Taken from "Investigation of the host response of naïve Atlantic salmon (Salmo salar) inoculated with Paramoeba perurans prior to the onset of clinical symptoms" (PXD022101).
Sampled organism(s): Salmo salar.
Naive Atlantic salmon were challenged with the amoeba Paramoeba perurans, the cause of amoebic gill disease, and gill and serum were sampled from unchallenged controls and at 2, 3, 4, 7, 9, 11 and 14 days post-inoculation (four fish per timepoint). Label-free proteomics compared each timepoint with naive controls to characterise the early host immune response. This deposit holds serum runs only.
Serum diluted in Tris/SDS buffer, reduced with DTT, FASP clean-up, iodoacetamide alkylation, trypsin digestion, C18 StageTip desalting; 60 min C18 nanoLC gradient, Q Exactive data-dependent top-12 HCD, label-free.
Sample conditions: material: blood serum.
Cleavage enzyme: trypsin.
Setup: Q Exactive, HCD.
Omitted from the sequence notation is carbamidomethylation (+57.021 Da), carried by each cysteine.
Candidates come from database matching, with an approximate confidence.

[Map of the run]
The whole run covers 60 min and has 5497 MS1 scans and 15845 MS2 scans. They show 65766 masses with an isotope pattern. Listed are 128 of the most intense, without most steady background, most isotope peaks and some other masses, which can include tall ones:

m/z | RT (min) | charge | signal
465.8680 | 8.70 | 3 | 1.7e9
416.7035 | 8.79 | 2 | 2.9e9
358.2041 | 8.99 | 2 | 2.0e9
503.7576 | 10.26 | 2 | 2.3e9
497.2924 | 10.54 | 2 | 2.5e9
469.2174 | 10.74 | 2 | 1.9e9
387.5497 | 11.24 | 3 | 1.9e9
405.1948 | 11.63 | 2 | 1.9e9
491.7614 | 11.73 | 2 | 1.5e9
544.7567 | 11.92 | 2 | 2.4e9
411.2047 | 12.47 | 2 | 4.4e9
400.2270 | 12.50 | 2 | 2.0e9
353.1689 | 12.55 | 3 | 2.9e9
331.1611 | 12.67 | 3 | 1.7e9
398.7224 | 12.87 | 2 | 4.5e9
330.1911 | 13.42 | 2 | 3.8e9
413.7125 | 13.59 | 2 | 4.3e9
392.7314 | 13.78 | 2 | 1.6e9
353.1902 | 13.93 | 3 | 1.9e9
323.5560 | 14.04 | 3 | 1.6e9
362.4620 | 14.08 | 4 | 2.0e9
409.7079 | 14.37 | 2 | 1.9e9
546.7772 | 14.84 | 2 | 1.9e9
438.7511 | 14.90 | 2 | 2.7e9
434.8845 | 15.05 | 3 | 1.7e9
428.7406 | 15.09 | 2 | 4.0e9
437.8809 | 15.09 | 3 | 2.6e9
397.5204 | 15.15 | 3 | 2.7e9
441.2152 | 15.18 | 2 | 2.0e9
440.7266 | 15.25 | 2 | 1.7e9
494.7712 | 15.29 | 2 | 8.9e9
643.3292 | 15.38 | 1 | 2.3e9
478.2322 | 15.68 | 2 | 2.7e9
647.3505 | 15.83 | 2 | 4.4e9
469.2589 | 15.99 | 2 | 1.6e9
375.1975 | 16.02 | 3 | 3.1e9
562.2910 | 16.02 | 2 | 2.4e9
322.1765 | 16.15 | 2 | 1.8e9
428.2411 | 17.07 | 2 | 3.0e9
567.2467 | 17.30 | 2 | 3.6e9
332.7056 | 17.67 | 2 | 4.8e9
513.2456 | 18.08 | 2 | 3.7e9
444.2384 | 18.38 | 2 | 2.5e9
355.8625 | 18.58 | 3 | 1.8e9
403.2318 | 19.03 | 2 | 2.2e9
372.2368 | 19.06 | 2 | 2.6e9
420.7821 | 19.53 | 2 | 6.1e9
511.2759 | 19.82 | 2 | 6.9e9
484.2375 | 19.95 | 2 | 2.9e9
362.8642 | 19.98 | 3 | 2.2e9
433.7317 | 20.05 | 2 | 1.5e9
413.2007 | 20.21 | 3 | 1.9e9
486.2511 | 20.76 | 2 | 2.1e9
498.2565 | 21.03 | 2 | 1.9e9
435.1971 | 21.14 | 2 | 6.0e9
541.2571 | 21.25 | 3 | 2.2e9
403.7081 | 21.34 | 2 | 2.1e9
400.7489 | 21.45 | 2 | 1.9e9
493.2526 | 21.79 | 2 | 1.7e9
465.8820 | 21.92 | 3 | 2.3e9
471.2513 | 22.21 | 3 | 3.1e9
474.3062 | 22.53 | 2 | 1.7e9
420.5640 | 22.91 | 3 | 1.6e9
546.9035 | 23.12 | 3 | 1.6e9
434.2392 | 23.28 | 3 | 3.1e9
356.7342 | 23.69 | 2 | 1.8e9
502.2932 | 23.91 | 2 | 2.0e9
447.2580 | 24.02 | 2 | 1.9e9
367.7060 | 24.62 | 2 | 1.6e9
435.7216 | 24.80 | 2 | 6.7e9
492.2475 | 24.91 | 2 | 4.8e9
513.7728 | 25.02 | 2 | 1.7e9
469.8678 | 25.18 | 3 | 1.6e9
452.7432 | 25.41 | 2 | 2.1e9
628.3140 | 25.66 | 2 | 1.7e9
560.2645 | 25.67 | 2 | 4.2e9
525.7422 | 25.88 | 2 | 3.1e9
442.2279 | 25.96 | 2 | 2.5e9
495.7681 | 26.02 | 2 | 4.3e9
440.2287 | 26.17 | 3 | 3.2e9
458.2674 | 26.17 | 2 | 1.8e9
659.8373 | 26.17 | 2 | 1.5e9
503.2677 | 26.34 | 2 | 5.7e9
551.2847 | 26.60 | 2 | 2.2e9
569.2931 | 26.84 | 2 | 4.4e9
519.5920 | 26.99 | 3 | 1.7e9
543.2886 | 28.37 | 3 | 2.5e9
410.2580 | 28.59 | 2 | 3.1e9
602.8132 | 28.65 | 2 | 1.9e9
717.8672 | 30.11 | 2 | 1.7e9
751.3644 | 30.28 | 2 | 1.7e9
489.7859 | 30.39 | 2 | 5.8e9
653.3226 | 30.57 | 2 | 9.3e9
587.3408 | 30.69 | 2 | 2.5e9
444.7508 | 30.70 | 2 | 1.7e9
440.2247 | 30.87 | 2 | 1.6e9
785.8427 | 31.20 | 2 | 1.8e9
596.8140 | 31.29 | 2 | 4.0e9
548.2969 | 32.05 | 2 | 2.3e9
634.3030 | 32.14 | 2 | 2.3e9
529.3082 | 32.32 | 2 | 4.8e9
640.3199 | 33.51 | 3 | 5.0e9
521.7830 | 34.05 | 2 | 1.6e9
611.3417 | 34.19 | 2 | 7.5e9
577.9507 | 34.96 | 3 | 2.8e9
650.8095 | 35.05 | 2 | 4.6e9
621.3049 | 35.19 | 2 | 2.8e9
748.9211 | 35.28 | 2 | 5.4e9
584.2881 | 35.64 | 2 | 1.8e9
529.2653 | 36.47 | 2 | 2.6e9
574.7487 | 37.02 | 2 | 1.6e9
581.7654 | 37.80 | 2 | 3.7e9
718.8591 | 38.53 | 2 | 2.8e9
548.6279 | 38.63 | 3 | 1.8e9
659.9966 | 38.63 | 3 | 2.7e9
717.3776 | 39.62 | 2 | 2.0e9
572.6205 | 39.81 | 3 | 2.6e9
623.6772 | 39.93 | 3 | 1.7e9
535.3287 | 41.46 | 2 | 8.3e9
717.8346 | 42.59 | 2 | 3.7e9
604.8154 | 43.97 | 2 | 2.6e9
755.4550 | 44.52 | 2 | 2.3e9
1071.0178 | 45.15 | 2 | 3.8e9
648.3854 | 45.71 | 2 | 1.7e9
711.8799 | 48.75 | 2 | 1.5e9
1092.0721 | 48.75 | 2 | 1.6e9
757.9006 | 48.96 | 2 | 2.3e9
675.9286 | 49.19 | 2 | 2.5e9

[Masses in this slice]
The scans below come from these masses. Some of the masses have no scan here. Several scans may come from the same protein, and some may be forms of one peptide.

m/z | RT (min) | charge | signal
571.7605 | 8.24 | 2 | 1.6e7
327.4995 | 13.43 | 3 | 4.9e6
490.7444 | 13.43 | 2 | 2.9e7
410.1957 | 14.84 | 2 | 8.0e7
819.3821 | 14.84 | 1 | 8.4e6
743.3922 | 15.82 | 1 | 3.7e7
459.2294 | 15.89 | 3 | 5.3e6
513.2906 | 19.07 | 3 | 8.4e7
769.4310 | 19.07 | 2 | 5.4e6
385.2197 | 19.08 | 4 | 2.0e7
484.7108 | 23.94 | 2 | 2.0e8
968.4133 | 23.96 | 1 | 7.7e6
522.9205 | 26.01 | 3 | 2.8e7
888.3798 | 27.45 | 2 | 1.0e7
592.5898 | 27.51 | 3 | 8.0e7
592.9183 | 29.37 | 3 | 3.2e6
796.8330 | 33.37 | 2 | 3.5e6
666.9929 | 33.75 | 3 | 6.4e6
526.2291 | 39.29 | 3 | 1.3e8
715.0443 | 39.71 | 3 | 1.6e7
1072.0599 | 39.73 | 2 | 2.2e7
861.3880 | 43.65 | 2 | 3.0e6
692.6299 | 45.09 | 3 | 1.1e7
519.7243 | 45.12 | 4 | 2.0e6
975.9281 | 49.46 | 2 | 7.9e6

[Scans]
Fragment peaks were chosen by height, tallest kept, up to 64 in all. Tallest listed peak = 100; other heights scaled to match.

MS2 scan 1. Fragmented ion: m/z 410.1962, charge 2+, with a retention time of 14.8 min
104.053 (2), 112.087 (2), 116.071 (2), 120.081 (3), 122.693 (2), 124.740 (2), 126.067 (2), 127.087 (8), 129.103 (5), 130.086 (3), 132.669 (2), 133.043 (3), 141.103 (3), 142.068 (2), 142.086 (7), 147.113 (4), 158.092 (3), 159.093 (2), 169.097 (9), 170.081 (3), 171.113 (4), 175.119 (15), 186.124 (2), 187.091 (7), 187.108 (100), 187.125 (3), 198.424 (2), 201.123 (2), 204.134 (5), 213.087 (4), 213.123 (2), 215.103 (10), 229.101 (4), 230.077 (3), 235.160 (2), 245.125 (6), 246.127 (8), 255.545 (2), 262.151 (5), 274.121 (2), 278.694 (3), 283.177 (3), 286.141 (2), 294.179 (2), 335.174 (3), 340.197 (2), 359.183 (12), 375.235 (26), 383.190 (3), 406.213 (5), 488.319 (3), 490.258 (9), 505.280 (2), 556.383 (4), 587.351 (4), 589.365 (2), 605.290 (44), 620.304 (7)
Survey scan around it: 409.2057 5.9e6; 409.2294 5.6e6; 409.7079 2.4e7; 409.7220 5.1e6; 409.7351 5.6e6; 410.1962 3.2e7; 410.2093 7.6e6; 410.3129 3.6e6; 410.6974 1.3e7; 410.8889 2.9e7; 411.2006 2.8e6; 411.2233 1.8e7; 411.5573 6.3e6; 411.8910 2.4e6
Top candidate: DVDDLSR
Confidence: firm
Next best: none in contention
From: Fibrinogen beta chain (LOC106578170, A0A1S3NAJ7)
Peaks accounted for:
175.119,y1
262.151,y2
375.235,y3
490.258,y4
605.290,y5
215.103,b2
158.092,y1-NH3
245.125,y2-NH3
187.108,a2
201.123,int LS
112.087,imm. R-NH3
Likely interfering peptide: TPDVAMGK, charge 2, m/z 409.71; its peaks: y1 147.113, y2 204.134, y3 335.174, y4 406.213, y5 505.280, y6 620.304

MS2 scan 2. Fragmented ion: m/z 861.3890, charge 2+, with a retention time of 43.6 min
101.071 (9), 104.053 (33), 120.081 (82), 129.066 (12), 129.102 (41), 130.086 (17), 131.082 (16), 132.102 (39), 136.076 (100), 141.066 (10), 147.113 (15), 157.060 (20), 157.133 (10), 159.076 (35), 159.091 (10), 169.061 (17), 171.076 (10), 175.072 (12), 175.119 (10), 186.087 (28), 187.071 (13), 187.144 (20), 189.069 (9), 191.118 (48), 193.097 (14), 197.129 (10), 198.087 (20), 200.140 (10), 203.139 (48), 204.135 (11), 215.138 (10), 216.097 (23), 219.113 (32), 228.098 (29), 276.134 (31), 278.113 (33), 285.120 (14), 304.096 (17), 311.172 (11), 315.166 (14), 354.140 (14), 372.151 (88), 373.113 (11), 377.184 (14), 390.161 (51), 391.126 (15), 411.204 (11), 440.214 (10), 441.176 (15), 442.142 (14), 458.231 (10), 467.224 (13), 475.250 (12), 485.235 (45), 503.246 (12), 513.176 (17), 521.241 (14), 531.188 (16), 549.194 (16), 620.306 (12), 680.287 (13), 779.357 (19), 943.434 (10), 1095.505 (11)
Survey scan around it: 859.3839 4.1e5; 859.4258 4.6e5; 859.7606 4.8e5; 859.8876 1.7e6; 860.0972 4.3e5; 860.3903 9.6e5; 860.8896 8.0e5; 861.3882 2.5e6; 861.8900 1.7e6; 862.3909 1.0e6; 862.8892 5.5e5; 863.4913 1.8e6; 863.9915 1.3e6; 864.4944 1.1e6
Top candidate: SSNTIYNYVDGMSSAL
Confidence: good
Next best: none in contention
From: Fibrinogen beta chain (LOC106578170, A0A1S3NAJ7)
Peaks accounted for:
132.102,y1
203.139,y2
680.287,y7
779.357,y8
175.072,b2
390.161,b4
503.246,b5
157.060,b2-H2O
372.151,b4-H2O
485.235,b5-H2O
475.250,a5
304.096,int DGM
377.184,int NYV
391.126,int DGMS
441.176,int YNY
104.053,imm. M
136.076,imm. Y

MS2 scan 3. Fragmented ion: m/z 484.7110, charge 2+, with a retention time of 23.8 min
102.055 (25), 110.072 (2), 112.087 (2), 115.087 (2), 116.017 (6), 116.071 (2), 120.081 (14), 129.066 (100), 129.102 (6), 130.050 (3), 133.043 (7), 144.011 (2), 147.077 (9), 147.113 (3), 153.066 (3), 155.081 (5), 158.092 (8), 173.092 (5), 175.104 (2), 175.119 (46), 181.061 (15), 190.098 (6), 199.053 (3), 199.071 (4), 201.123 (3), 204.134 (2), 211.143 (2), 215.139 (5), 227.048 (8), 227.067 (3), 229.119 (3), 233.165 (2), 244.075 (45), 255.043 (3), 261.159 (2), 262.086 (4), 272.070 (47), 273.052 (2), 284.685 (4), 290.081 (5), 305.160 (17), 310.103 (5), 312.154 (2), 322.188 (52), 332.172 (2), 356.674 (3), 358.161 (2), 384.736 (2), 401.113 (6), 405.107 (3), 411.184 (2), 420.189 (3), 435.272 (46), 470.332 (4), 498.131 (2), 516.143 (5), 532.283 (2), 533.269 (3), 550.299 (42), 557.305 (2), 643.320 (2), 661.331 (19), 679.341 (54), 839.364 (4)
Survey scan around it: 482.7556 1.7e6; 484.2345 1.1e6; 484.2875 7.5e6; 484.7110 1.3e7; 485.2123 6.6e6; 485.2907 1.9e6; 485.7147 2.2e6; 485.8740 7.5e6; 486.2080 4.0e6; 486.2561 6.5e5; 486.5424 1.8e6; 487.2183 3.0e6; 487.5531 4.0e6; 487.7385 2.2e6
Top candidate: ECEDIFR
Confidence: firm
Next best: none in contention
From: Fibrinogen beta chain (LOC106578170, A0A1S3NAJ7)
Peaks accounted for:
175.119,y1
322.188,y2
435.272,y3
550.299,y4
679.341,y5
839.364,y6
420.189,y6 2+
290.081,b2
158.092,y1-NH3
305.160,y2-NH3
532.283,y4-H2O
533.269,y4-NH3
661.331,y5-H2O
411.184,y6-H2O 2+
272.070,b2-H2O
401.113,b3-H2O
516.143,b4-H2O
102.055,a1
262.086,a2
201.123,int DI-CO
229.119,int DI
233.165,int IF-CO
261.159,int IF
358.161,int EDI
405.107,int CED
112.087,imm. R-NH3
120.081,imm. F
133.043,imm. C(cam)

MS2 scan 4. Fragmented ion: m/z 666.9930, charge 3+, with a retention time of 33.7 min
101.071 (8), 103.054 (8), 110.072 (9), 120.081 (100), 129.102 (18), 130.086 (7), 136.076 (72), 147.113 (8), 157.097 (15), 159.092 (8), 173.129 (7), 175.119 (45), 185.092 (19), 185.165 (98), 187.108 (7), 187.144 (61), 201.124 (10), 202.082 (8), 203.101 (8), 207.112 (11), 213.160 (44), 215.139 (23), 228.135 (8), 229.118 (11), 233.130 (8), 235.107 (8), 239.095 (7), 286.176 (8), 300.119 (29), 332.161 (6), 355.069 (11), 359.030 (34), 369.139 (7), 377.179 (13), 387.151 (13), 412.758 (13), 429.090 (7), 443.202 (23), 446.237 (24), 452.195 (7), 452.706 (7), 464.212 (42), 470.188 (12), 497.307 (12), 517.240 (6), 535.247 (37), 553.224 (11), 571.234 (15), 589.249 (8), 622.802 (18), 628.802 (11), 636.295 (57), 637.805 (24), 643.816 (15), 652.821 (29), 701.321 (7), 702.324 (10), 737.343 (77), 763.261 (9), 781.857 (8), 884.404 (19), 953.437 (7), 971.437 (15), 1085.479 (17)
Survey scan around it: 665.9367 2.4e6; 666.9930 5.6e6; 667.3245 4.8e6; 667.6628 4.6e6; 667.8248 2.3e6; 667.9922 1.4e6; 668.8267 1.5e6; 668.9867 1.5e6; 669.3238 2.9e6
Top candidate: VLPSDSTTLNSFTTASSDR
Confidence: firm
Next best: none in contention
From: a variant or close relative of Inter-alpha-trypsin inhibitor heavy chain H2 (LOC106576198, A0A1S3N022)
Peaks accounted for:
175.119,y1
377.179,y3
464.212,y4
535.247,y5
636.295,y6
737.343,y7
884.404,y8
971.437,y9
1085.479,y10
213.160,b2
517.240,y5-H2O
953.437,y9-H2O
185.165,a2
157.097,int PS-CO
185.092,int PS
187.144,int TL-CO
202.082,int NS
203.101,int TT
207.112,int SF-CO
215.139,int TL
228.135,int LN
235.107,int SF
300.119,int PSD
387.151,int PSDS
589.249,int PSDSTT
120.081,imm. F

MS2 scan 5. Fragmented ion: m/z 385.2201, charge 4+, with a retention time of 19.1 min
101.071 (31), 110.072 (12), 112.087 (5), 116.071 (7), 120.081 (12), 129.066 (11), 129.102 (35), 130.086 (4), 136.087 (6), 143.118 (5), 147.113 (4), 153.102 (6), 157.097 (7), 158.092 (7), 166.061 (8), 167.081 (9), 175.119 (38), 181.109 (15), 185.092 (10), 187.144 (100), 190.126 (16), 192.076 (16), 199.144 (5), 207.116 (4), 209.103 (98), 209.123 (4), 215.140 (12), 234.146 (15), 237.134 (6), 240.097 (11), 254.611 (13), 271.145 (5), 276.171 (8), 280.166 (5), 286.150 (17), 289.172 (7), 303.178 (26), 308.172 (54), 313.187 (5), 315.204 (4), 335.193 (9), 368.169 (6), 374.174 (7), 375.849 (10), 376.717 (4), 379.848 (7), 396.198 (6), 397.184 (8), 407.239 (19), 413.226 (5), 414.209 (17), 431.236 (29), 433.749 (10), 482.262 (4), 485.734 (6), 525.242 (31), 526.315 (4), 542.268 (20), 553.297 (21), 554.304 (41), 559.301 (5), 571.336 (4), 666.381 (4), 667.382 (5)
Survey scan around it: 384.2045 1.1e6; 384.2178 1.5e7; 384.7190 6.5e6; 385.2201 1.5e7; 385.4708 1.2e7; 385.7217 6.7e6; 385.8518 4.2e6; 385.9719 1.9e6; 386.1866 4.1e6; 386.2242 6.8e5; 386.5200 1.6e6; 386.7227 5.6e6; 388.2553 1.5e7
Top candidate: AHVVFKPSLQQQR
Confidence: firm
Next best: none in contention
From: a variant or close relative of Inter-alpha-trypsin inhibitor heavy chain H2 (LOC106576198, A0A1S3N022)
Peaks accounted for:
175.119,y1
303.178,y2
431.236,y3
559.301,y4
209.103,b2
308.172,b3
407.239,b4
554.304,b5
433.749,b8 2+
158.092,y1-NH3
286.150,y2-NH3
413.226,y3-H2O
414.209,y3-NH3
542.268,y4-NH3
181.109,a2
526.315,a5
157.097,int PS-CO
167.081,int PS-H2O
185.092,int PS
199.144,int VV
237.134,int HV
276.171,int FK
313.187,int KPS
101.071,imm. Q
110.072,imm. H
112.087,imm. R-NH3
120.081,imm. F

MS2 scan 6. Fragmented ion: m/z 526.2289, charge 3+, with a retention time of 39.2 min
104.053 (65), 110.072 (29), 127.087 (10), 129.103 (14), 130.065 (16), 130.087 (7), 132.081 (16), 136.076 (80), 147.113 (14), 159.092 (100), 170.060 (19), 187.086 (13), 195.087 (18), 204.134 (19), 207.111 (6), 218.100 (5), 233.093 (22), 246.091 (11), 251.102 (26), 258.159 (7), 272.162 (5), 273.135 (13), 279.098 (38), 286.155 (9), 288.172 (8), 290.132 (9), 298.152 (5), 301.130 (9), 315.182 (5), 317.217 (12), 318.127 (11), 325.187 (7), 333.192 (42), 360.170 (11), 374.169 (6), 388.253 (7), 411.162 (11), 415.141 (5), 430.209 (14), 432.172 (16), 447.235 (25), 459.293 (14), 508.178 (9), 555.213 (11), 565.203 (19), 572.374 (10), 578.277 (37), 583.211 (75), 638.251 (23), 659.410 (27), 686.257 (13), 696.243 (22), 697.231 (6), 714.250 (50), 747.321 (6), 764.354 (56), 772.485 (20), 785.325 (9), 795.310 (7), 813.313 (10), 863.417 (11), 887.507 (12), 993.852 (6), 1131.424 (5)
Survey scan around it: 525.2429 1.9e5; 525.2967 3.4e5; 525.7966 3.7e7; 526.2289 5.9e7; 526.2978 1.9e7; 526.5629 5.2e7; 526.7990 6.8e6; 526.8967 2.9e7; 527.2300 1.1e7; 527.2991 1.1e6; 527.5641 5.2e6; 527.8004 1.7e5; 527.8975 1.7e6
Top candidate: HGTDDGMVWMNWK
Confidence: firm
Next best: none in contention
From: Fibrinogen beta chain (LOC106578170, A0A1S3NAJ7)
Peaks accounted for:
147.113,y1
333.192,y2
447.235,y3
578.277,y4
764.354,y5
863.417,y6
195.087,b2
411.162,b4
583.211,b6
714.250,b7
813.313,b8
129.103,y1-H2O
130.087,y1-NH3
315.182,y2-H2O
430.209,y3-NH3
747.321,y5-NH3
374.169,y5-NH3 2+
508.178,b5-H2O
565.203,b6-H2O
696.243,b7-H2O
795.310,b8-H2O
555.213,a6
686.257,a7
785.325,a8
246.091,int MN
258.159,int VW-CO
273.135,int NW-CO
286.155,int VW
290.132,int WM-CO
301.130,int NW
318.127,int WM
432.172,int WMN
104.053,imm. M
110.072,imm. H
159.092,imm. W
Likely interfering peptide: YDLSLAALGK, charge 2, m/z 525.80; its peaks: y2 204.134, b2 279.098, y3 317.217, y4 388.253, y5 459.293, y6 572.374, y7 659.410

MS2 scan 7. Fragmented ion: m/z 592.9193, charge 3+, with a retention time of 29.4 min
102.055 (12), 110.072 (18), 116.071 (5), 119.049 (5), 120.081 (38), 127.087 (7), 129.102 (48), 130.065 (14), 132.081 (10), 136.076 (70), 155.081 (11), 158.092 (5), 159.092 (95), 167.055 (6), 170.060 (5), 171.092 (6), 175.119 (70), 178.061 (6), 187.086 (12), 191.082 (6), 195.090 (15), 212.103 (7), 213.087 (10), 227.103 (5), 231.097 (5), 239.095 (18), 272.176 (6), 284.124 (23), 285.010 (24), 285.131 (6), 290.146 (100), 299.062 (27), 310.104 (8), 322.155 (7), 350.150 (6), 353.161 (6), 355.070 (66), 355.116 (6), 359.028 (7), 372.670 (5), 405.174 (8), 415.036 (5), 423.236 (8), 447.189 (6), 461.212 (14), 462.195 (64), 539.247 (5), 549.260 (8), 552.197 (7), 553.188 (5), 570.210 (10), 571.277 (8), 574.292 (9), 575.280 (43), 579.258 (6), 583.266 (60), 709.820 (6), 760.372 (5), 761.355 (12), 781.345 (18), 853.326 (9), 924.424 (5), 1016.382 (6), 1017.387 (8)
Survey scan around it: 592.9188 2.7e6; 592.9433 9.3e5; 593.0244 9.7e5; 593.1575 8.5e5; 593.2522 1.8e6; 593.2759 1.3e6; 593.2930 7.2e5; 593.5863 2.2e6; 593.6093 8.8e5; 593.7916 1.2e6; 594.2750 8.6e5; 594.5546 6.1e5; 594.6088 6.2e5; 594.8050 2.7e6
Top candidate: GHCNTPGEYWLGN(deam)DR
Confidence: firm
Next best: none in contention
From: Fibrinogen beta chain (LOC106578170, A0A1S3NAJ7)
Peaks accounted for:
175.119,y1
290.146,y2
405.174,y3
462.195,y4
575.280,y5
761.355,y6
924.424,y7
195.090,b2
355.116,b3
178.061,b3 2+
570.210,b5
853.326,b8
1016.382,b9
158.092,y1-NH3
372.670,y6-NH3 2+
552.197,b5-H2O
553.188,b5-NH3
127.087,int PG-CO
155.081,int PG
284.124,int PGE
322.155,int YW-CO
350.150,int YW
447.189,int PGEY
102.055,imm. E
110.072,imm. H
136.076,imm. Y
159.092,imm. W
1017.387,b9 iso1

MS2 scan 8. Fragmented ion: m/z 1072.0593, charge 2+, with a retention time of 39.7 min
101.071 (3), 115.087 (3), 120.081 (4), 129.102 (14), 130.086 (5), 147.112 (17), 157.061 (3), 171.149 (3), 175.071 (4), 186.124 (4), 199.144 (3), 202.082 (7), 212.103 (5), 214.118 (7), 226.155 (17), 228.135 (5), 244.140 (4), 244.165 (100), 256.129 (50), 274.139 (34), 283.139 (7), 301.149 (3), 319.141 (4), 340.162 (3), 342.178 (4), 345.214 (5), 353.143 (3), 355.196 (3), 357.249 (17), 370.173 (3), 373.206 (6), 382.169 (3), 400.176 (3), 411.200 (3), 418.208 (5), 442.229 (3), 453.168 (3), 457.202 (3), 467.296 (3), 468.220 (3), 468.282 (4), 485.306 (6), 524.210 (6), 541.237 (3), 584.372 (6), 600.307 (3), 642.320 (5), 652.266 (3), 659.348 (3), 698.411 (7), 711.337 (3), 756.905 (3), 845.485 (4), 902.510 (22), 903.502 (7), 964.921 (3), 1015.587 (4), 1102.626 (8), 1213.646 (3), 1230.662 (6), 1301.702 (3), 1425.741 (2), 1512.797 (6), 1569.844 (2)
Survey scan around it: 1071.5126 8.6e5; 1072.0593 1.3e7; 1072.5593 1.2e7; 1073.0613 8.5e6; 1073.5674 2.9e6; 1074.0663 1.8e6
Top candidate: SSVVNSGPNAQSIGFNVQIPK
Confidence: firm
Next best: none in contention
From: Inter-alpha-trypsin inhibitor heavy chain H2 (LOC106576198, A0A1S3N022)
Peaks accounted for:
147.112,y1
244.165,y2
357.249,y3
485.306,y4
584.372,y5
698.411,y6
845.485,y7
902.510,y8
1015.587,y9
1102.626,y10
1230.662,y11
1301.702,y12
1512.797,y14
756.905,y14 2+
1569.844,y15
175.071,b2
274.139,b3
373.206,b4
129.102,y1-H2O
130.086,y1-NH3
226.155,y2-H2O
467.296,y4-H2O
468.282,y4-NH3
1213.646,y11-NH3
157.061,b2-H2O
256.129,b3-H2O
355.196,b4-H2O
711.337,b8-NH3
345.214,a4
171.149,int VV-CO
186.124,int VN-CO
199.144,int VV
202.082,int NS
212.103,int PN
214.118,int VN
228.135,int VQ
283.139,int PNA
301.149,int VNS
319.141,int GFN
340.162,int GPNA
342.178,int NVQ
411.200,int PNAQ
418.208,int GFNV
101.071,imm. Q
120.081,imm. F

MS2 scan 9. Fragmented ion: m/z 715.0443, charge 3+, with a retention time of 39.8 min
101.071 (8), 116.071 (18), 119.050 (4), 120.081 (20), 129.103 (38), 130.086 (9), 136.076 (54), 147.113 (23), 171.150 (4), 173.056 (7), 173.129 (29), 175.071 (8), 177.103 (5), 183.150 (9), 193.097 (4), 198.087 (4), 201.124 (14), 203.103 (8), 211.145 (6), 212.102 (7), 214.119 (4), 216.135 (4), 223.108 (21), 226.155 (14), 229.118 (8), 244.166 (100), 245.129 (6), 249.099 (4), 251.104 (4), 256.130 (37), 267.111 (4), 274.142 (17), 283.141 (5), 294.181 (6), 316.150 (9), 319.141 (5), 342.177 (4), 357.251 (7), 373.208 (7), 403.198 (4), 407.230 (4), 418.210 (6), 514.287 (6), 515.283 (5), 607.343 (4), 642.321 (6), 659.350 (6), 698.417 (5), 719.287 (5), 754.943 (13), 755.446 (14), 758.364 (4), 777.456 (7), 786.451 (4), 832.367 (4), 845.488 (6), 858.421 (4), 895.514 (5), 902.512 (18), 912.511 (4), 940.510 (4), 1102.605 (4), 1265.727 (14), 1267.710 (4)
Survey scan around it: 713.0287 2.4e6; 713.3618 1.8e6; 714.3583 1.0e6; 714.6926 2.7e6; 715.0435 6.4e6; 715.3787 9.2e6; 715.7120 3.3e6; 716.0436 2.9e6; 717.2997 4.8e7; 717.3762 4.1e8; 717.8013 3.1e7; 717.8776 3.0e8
Same neutral mass as scan 8, in a different charge state and at about the same time. Recurring here: that scan's b3, b4, y1, y2, y3, y6, y7 and y8.
Top candidate: SSVVNSGPNAQSIGFNVQIPK
Confidence: firm
Next best: none in contention
From: Inter-alpha-trypsin inhibitor heavy chain H2 (LOC106576198, A0A1S3N022)
Peaks accounted for:
147.113,y1
244.166,y2
357.251,y3
698.417,y6
845.488,y7
902.512,y8
175.071,b2
274.142,b3
373.208,b4
129.103,y1-H2O
130.086,y1-NH3
226.155,y2-H2O
256.130,b3-H2O
283.141,int PNA
319.141,int GFN
342.177,int NVQ
418.210,int GFNV
101.071,imm. Q
120.081,imm. F

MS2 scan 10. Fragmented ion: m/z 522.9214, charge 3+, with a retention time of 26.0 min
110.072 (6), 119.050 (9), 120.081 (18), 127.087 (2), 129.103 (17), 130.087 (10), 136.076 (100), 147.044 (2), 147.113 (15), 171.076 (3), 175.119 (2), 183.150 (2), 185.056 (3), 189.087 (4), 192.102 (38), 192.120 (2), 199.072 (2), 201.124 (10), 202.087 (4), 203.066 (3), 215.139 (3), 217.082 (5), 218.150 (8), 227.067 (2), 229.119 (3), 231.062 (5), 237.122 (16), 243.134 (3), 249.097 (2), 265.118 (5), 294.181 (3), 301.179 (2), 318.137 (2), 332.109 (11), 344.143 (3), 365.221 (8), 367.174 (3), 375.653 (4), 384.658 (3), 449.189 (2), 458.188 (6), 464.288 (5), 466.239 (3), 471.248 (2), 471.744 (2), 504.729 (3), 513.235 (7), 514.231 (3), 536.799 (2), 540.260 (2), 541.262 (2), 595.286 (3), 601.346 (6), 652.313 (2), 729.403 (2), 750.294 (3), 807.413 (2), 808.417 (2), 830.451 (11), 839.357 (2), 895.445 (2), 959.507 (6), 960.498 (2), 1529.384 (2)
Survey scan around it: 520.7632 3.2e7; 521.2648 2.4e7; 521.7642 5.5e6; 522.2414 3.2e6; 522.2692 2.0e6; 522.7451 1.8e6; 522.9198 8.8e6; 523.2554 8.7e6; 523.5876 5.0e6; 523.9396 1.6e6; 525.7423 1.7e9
Top candidate: YTDDLETQHVFAK
Confidence: firm
Next best: none in contention
From: a variant or close relative of Fibrinogen beta chain (LOC106578170, A0A1S3NAJ7)
Peaks accounted for:
147.113,y1
218.150,y2
365.221,y3
464.288,y4
601.346,y5
301.179,y5 2+
729.403,y6
830.451,y7
959.507,y8
536.799,y9 2+
265.118,b2
129.103,y1-H2O
130.087,y1-NH3
201.124,y2-NH3
471.248,y8-H2O 2+
471.744,y8-NH3 2+
237.122,a2
189.087,int TD-CO
199.072,int TD-H2O
203.066,int DD-CO
215.139,int LE-CO
217.082,int TD
229.119,int DL
231.062,int DD
243.134,int LE
332.109,int TDD
344.143,int DDL
367.174,int TQH
466.239,int TQHV
110.072,imm. H
120.081,imm. F
136.076,imm. Y

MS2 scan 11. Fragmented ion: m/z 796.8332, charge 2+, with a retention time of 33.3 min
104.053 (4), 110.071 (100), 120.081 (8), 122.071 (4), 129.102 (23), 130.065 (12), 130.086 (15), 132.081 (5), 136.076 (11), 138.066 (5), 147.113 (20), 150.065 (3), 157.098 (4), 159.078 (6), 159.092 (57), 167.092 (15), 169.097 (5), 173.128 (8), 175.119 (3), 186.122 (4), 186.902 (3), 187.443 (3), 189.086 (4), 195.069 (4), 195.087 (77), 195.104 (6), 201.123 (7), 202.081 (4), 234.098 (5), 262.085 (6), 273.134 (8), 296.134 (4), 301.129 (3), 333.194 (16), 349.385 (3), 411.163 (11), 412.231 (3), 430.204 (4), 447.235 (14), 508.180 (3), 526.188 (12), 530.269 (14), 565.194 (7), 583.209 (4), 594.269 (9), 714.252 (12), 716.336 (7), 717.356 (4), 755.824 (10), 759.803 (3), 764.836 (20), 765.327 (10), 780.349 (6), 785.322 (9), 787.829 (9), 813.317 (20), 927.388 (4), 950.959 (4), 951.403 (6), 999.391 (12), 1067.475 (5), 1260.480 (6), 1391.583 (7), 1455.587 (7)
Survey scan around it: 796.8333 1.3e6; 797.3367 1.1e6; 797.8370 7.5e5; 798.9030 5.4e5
Compared with scan 6, this peptide measures about 15.99 Da heavier. Recurring here: scan 6's b2, b4, b6, b7, b8, y1, y2 and y3. Moved by the same mass: scan 6's y4 to 594.269, y5 to 780.349.
Top candidate: HGTDDGMVWM(ox)NWK
Confidence: firm
Next best: none in contention
From: Fibrinogen beta chain (LOC106578170, A0A1S3NAJ7)
Peaks accounted for:
147.113,y1
333.194,y2
447.235,y3
594.269,y4
780.349,y5
1067.475,y8
1455.587,y12
195.087,b2
296.134,b3
411.163,b4
526.188,b5
583.209,b6
714.252,b7
813.317,b8
999.391,b9
1260.480,b11
129.102,y1-H2O
130.086,y1-NH3
430.204,y3-NH3
530.269,y4-CH4SO
508.180,b5-H2O
565.194,b6-H2O
167.092,a2
785.322,a8
764.836,prec-CH4SO 2+
787.829,prec-H2O 2+
262.085,int M(ox)N
273.134,int NW-CO
301.129,int NW
104.053,imm. M
110.071,imm. H
159.092,imm. W

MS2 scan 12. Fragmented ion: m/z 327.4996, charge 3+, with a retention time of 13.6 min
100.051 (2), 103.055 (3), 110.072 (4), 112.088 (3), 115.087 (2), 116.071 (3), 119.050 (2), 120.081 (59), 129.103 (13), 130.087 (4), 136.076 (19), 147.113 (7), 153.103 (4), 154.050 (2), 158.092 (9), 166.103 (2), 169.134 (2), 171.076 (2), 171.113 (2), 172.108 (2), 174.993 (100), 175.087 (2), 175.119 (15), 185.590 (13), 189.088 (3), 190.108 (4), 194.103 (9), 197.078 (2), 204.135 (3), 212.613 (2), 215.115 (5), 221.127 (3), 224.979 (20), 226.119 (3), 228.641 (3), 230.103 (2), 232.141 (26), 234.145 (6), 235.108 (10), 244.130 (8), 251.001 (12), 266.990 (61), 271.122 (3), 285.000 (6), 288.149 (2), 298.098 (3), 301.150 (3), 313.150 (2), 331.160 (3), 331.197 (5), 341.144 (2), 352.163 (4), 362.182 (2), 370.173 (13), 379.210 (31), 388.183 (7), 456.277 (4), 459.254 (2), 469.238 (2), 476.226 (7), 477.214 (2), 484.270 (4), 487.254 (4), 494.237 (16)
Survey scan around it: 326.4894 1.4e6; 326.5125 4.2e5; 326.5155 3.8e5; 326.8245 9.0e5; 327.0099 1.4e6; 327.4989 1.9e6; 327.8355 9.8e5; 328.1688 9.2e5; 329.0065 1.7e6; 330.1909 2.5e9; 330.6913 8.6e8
Top candidate: KDGSVDFGR
Confidence: good
Next best: none in contention
From: Fibrinogen beta chain (LOC106578170, A0A1S3NAJ7)
Peaks accounted for:
175.119,y1
232.141,y2
379.210,y3
190.108,y3 2+
494.237,y4
244.130,b2
301.150,b3
388.183,b4
487.254,b5
158.092,y1-NH3
215.115,y2-NH3
362.182,y3-NH3
476.226,y4-H2O
477.214,y4-NH3
288.149,y5-H2O 2+
226.119,b2-H2O
370.173,b4-H2O
185.590,b4-H2O 2+
469.238,b5-H2O
459.254,a5
112.088,imm. R-NH3
120.081,imm. F

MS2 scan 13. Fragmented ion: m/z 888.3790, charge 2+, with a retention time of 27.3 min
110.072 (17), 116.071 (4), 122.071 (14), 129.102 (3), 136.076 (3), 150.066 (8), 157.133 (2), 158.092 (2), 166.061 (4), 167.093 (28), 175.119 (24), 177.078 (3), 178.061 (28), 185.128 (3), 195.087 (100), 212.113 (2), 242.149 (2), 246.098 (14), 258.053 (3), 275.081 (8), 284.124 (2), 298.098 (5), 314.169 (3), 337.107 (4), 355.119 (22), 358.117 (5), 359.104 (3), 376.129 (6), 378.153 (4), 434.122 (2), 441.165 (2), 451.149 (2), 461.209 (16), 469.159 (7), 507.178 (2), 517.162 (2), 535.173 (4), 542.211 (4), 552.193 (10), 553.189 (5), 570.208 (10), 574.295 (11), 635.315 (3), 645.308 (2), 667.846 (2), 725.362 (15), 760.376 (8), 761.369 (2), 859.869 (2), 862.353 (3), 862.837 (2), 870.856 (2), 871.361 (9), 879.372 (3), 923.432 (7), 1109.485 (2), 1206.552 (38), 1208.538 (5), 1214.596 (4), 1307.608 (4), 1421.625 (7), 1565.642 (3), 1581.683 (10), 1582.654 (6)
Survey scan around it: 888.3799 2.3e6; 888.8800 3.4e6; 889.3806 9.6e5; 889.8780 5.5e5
Against scan 7, this peptide measures about 0.99 Da lighter. Recurring here: that scan's b2, b3, b5 and y1. Shifted by that mass: scan 7's y4 to 461.209, y5 to 574.295, y6 to 760.376, y7 to 923.432.
Top candidate: GHCNTPGEYWLGNDR
Confidence: firm
Next best: none in contention
From: Fibrinogen beta chain (LOC106578170, A0A1S3NAJ7)
Peaks accounted for:
175.119,y1
461.209,y4
574.295,y5
760.376,y6
923.432,y7
1109.485,y9
1206.552,y10
1307.608,y11
1421.625,y12
1581.683,y13
859.869,y14 2+
195.087,b2
355.119,b3
469.159,b4
570.208,b5
158.092,y1-NH3
645.308,y11-H2O 2+
177.078,b2-H2O
337.107,b3-H2O
451.149,b4-H2O
552.193,b5-H2O
553.189,b5-NH3
167.093,a2
441.165,a4
542.211,a5
879.372,prec-H2O 2+
275.081,int CN
284.124,int PGE
298.098,int HC
358.117,int CNT-H2O
376.129,int CNT
110.072,imm. H
136.076,imm. Y

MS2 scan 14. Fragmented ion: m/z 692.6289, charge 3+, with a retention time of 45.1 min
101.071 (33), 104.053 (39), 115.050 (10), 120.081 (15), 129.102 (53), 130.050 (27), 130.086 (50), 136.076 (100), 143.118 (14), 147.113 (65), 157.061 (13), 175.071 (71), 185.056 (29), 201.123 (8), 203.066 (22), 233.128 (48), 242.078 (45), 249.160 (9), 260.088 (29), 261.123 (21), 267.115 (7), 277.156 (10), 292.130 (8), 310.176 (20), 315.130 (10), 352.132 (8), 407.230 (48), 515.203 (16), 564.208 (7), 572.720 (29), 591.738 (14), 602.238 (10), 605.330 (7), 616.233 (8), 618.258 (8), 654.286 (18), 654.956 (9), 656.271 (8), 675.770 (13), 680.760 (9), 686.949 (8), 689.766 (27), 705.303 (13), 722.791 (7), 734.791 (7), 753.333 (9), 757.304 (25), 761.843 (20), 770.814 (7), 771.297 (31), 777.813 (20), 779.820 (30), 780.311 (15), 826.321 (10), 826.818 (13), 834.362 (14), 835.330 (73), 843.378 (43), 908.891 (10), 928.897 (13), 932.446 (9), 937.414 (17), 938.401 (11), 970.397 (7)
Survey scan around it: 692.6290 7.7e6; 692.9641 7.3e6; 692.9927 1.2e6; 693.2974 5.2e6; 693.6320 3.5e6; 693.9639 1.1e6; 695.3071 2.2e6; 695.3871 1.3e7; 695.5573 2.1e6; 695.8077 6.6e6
Top candidate: DSGMYLVQPDSFYQPYK with a calcium ion in place of two protons (+37.947 Da); the site is not settled
Confidence: good
Next best: none in contention
From: Fibrinogen beta chain (LOC106578170, A0A1S3NAJ7)
Peaks accounted for:
147.113,y1
310.176,y2
407.230,y3
932.446,y7
591.738,y9 2+
705.303,y11 2+
761.843,y12 2+
843.378,y13 2+
908.891,y14 2+
937.414,y15 2+
654.286,y16 3+
203.066,b2
260.088,b3
129.102,y1-H2O
130.086,y1-NH3
753.333,y12-NH3 2+
834.362,y13-H2O 2+
928.897,y15-NH3 2+
185.056,b2-H2O
242.078,b3-H2O
175.071,a2
686.949,prec-NH3 3+
233.128,int PY-CO
249.160,int YL-CO
261.123,int PY
277.156,int YL
292.130,int YQ
352.132,int GMY
101.071,imm. Q
104.053,imm. M
120.081,imm. F
136.076,imm. Y

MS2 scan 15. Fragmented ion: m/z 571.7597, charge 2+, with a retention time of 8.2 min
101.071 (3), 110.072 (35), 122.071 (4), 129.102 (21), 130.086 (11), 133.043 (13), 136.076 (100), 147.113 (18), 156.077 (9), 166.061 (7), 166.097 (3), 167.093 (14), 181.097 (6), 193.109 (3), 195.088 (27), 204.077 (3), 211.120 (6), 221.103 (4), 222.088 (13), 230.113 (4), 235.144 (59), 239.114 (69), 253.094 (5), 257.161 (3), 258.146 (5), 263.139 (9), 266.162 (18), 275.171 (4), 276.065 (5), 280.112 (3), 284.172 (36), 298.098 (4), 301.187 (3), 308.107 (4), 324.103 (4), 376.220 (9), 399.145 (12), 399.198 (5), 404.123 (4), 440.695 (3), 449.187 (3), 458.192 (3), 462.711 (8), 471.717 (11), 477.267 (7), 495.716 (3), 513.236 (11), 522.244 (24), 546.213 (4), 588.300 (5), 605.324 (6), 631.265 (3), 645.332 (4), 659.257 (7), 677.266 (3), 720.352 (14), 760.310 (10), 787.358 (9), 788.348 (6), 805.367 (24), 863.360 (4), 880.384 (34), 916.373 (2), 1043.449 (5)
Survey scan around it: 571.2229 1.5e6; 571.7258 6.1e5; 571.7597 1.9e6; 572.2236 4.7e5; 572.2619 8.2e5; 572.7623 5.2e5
Top candidate: VYCDQTTQK
Confidence: firm
Next best: none in contention
From: Fibrinogen beta chain (LOC106578170, A0A1S3NAJ7)
Peaks accounted for:
147.113,y1
275.171,y2
376.220,y3
477.267,y4
605.324,y5
720.352,y6
880.384,y7
440.695,y7 2+
1043.449,y8
263.139,b2
129.102,y1-H2O
130.086,y1-NH3
257.161,y2-H2O
258.146,y2-NH3
588.300,y5-NH3
863.360,y7-NH3
235.144,a2
404.123,int CDQ
101.071,imm. Q
133.043,imm. C(cam)
136.076,imm. Y

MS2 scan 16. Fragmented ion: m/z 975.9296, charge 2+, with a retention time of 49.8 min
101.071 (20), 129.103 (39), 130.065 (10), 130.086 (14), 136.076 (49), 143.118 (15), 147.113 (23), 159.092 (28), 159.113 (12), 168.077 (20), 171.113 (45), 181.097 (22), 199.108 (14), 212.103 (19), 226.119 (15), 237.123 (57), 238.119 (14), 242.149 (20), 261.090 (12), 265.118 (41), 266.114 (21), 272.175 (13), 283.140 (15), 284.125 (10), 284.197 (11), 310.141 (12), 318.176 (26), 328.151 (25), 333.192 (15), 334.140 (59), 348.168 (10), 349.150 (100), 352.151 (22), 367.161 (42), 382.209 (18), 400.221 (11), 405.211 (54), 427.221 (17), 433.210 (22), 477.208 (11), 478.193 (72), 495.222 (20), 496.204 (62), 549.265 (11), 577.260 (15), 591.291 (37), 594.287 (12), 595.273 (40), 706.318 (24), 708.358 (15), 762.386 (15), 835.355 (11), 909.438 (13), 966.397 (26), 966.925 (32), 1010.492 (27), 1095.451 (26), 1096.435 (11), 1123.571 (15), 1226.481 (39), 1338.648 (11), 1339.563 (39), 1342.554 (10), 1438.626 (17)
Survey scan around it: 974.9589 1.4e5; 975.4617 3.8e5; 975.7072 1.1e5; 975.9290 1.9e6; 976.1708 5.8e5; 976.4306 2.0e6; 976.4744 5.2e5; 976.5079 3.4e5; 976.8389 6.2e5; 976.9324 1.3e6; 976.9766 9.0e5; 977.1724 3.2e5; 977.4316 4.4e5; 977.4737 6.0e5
Top candidate: QGPTEVLMEMEDWSGNK
Confidence: firm
Next best: none in contention
From: Fibrinogen beta chain (LOC106578170, A0A1S3NAJ7)
Peaks accounted for:
147.113,y1
318.176,y3
405.211,y4
591.291,y5
706.318,y6
835.355,y7
966.397,y8
1095.451,y9
1226.481,y10
1339.563,y11
1438.626,y12
283.140,b3
129.103,y1-H2O
130.086,y1-NH3
168.077,b2-H2O
266.114,b3-NH3
367.161,b4-NH3
495.222,b5-H2O
496.204,b5-NH3
594.287,b6-H2O
595.273,b6-NH3
708.358,b7-NH3
1342.554,b12-H2O
101.071,a1
966.925,prec-H2O 2+
171.113,int PT-CO
181.097,int PT-H2O
199.108,int PT
261.090,int ME
310.141,int PTE-H2O
328.151,int PTE
427.221,int PTEV
159.092,imm. W

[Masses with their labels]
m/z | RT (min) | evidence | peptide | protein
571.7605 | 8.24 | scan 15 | VYCDQTTQK | Fibrinogen beta chain (A0A1S3NAJ7)
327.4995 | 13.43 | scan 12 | KDGSVDFGR | Fibrinogen beta chain (A0A1S3NAJ7)
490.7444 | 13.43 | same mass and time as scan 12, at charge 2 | KDGSVDFGR | Fibrinogen beta chain (A0A1S3NAJ7)
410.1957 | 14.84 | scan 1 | DVDDLSR | Fibrinogen beta chain (A0A1S3NAJ7)
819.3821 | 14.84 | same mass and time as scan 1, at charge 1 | DVDDLSR | Fibrinogen beta chain (A0A1S3NAJ7)
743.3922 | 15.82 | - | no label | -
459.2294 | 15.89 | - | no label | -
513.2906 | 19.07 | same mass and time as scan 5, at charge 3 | AHVVFKPSLQQQR | a variant or close relative of Inter-alpha-trypsin inhibitor heavy chain H2 (A0A1S3N022)
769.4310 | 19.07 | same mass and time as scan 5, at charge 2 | AHVVFKPSLQQQR | a variant or close relative of Inter-alpha-trypsin inhibitor heavy chain H2 (A0A1S3N022)
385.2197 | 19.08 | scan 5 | AHVVFKPSLQQQR | a variant or close relative of Inter-alpha-trypsin inhibitor heavy chain H2 (A0A1S3N022)
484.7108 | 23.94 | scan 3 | ECEDIFR | Fibrinogen beta chain (A0A1S3NAJ7)
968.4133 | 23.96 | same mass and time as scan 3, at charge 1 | ECEDIFR | Fibrinogen beta chain (A0A1S3NAJ7)
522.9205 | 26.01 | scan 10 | YTDDLETQHVFAK | a variant or close relative of Fibrinogen beta chain (A0A1S3NAJ7)
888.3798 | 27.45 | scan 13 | GHCNTPGEYWLGNDR | Fibrinogen beta chain (A0A1S3NAJ7)
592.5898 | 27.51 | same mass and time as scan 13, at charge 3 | GHCNTPGEYWLGNDR | Fibrinogen beta chain (A0A1S3NAJ7)
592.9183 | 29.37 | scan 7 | GHCNTPGEYWLGN(deam)DR | Fibrinogen beta chain (A0A1S3NAJ7)
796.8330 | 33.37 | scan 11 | HGTDDGMVWM(ox)NWK | Fibrinogen beta chain (A0A1S3NAJ7)
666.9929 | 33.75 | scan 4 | VLPSDSTTLNSFTTASSDR | a variant or close relative of Inter-alpha-trypsin inhibitor heavy chain H2 (A0A1S3N022)
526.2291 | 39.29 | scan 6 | HGTDDGMVWMNWK | Fibrinogen beta chain (A0A1S3NAJ7)
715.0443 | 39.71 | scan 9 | SSVVNSGPNAQSIGFNVQIPK | Inter-alpha-trypsin inhibitor heavy chain H2 (A0A1S3N022)
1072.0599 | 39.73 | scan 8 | SSVVNSGPNAQSIGFNVQIPK | Inter-alpha-trypsin inhibitor heavy chain H2 (A0A1S3N022)
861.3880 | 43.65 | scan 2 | SSNTIYNYVDGMSSAL | Fibrinogen beta chain (A0A1S3NAJ7)
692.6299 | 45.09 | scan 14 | DSGMYLVQPDSFYQPYK with a calcium ion in place of two protons (+37.947 Da) (unlocalised) | Fibrinogen beta chain (A0A1S3NAJ7)
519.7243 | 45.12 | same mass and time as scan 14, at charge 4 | DSGMYLVQPDSFYQPYK with a calcium ion in place of two protons (+37.947 Da); the site is not settled | Fibrinogen beta chain (A0A1S3NAJ7)
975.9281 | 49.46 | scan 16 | QGPTEVLMEMEDWSGNK | Fibrinogen beta chain (A0A1S3NAJ7)

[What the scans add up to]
- Scans 1, 2, 3, 6, 7, 10, 11, 12, 13, 14, 15 and 16: 10 peptides of Fibrinogen beta chain (LOC106578170, A0A1S3NAJ7) or of its close relatives.
- Scans 4, 5, 8 and 9: 3 peptides of Inter-alpha-trypsin inhibitor heavy chain H2 (LOC106576198, A0A1S3N022) or of its close relatives.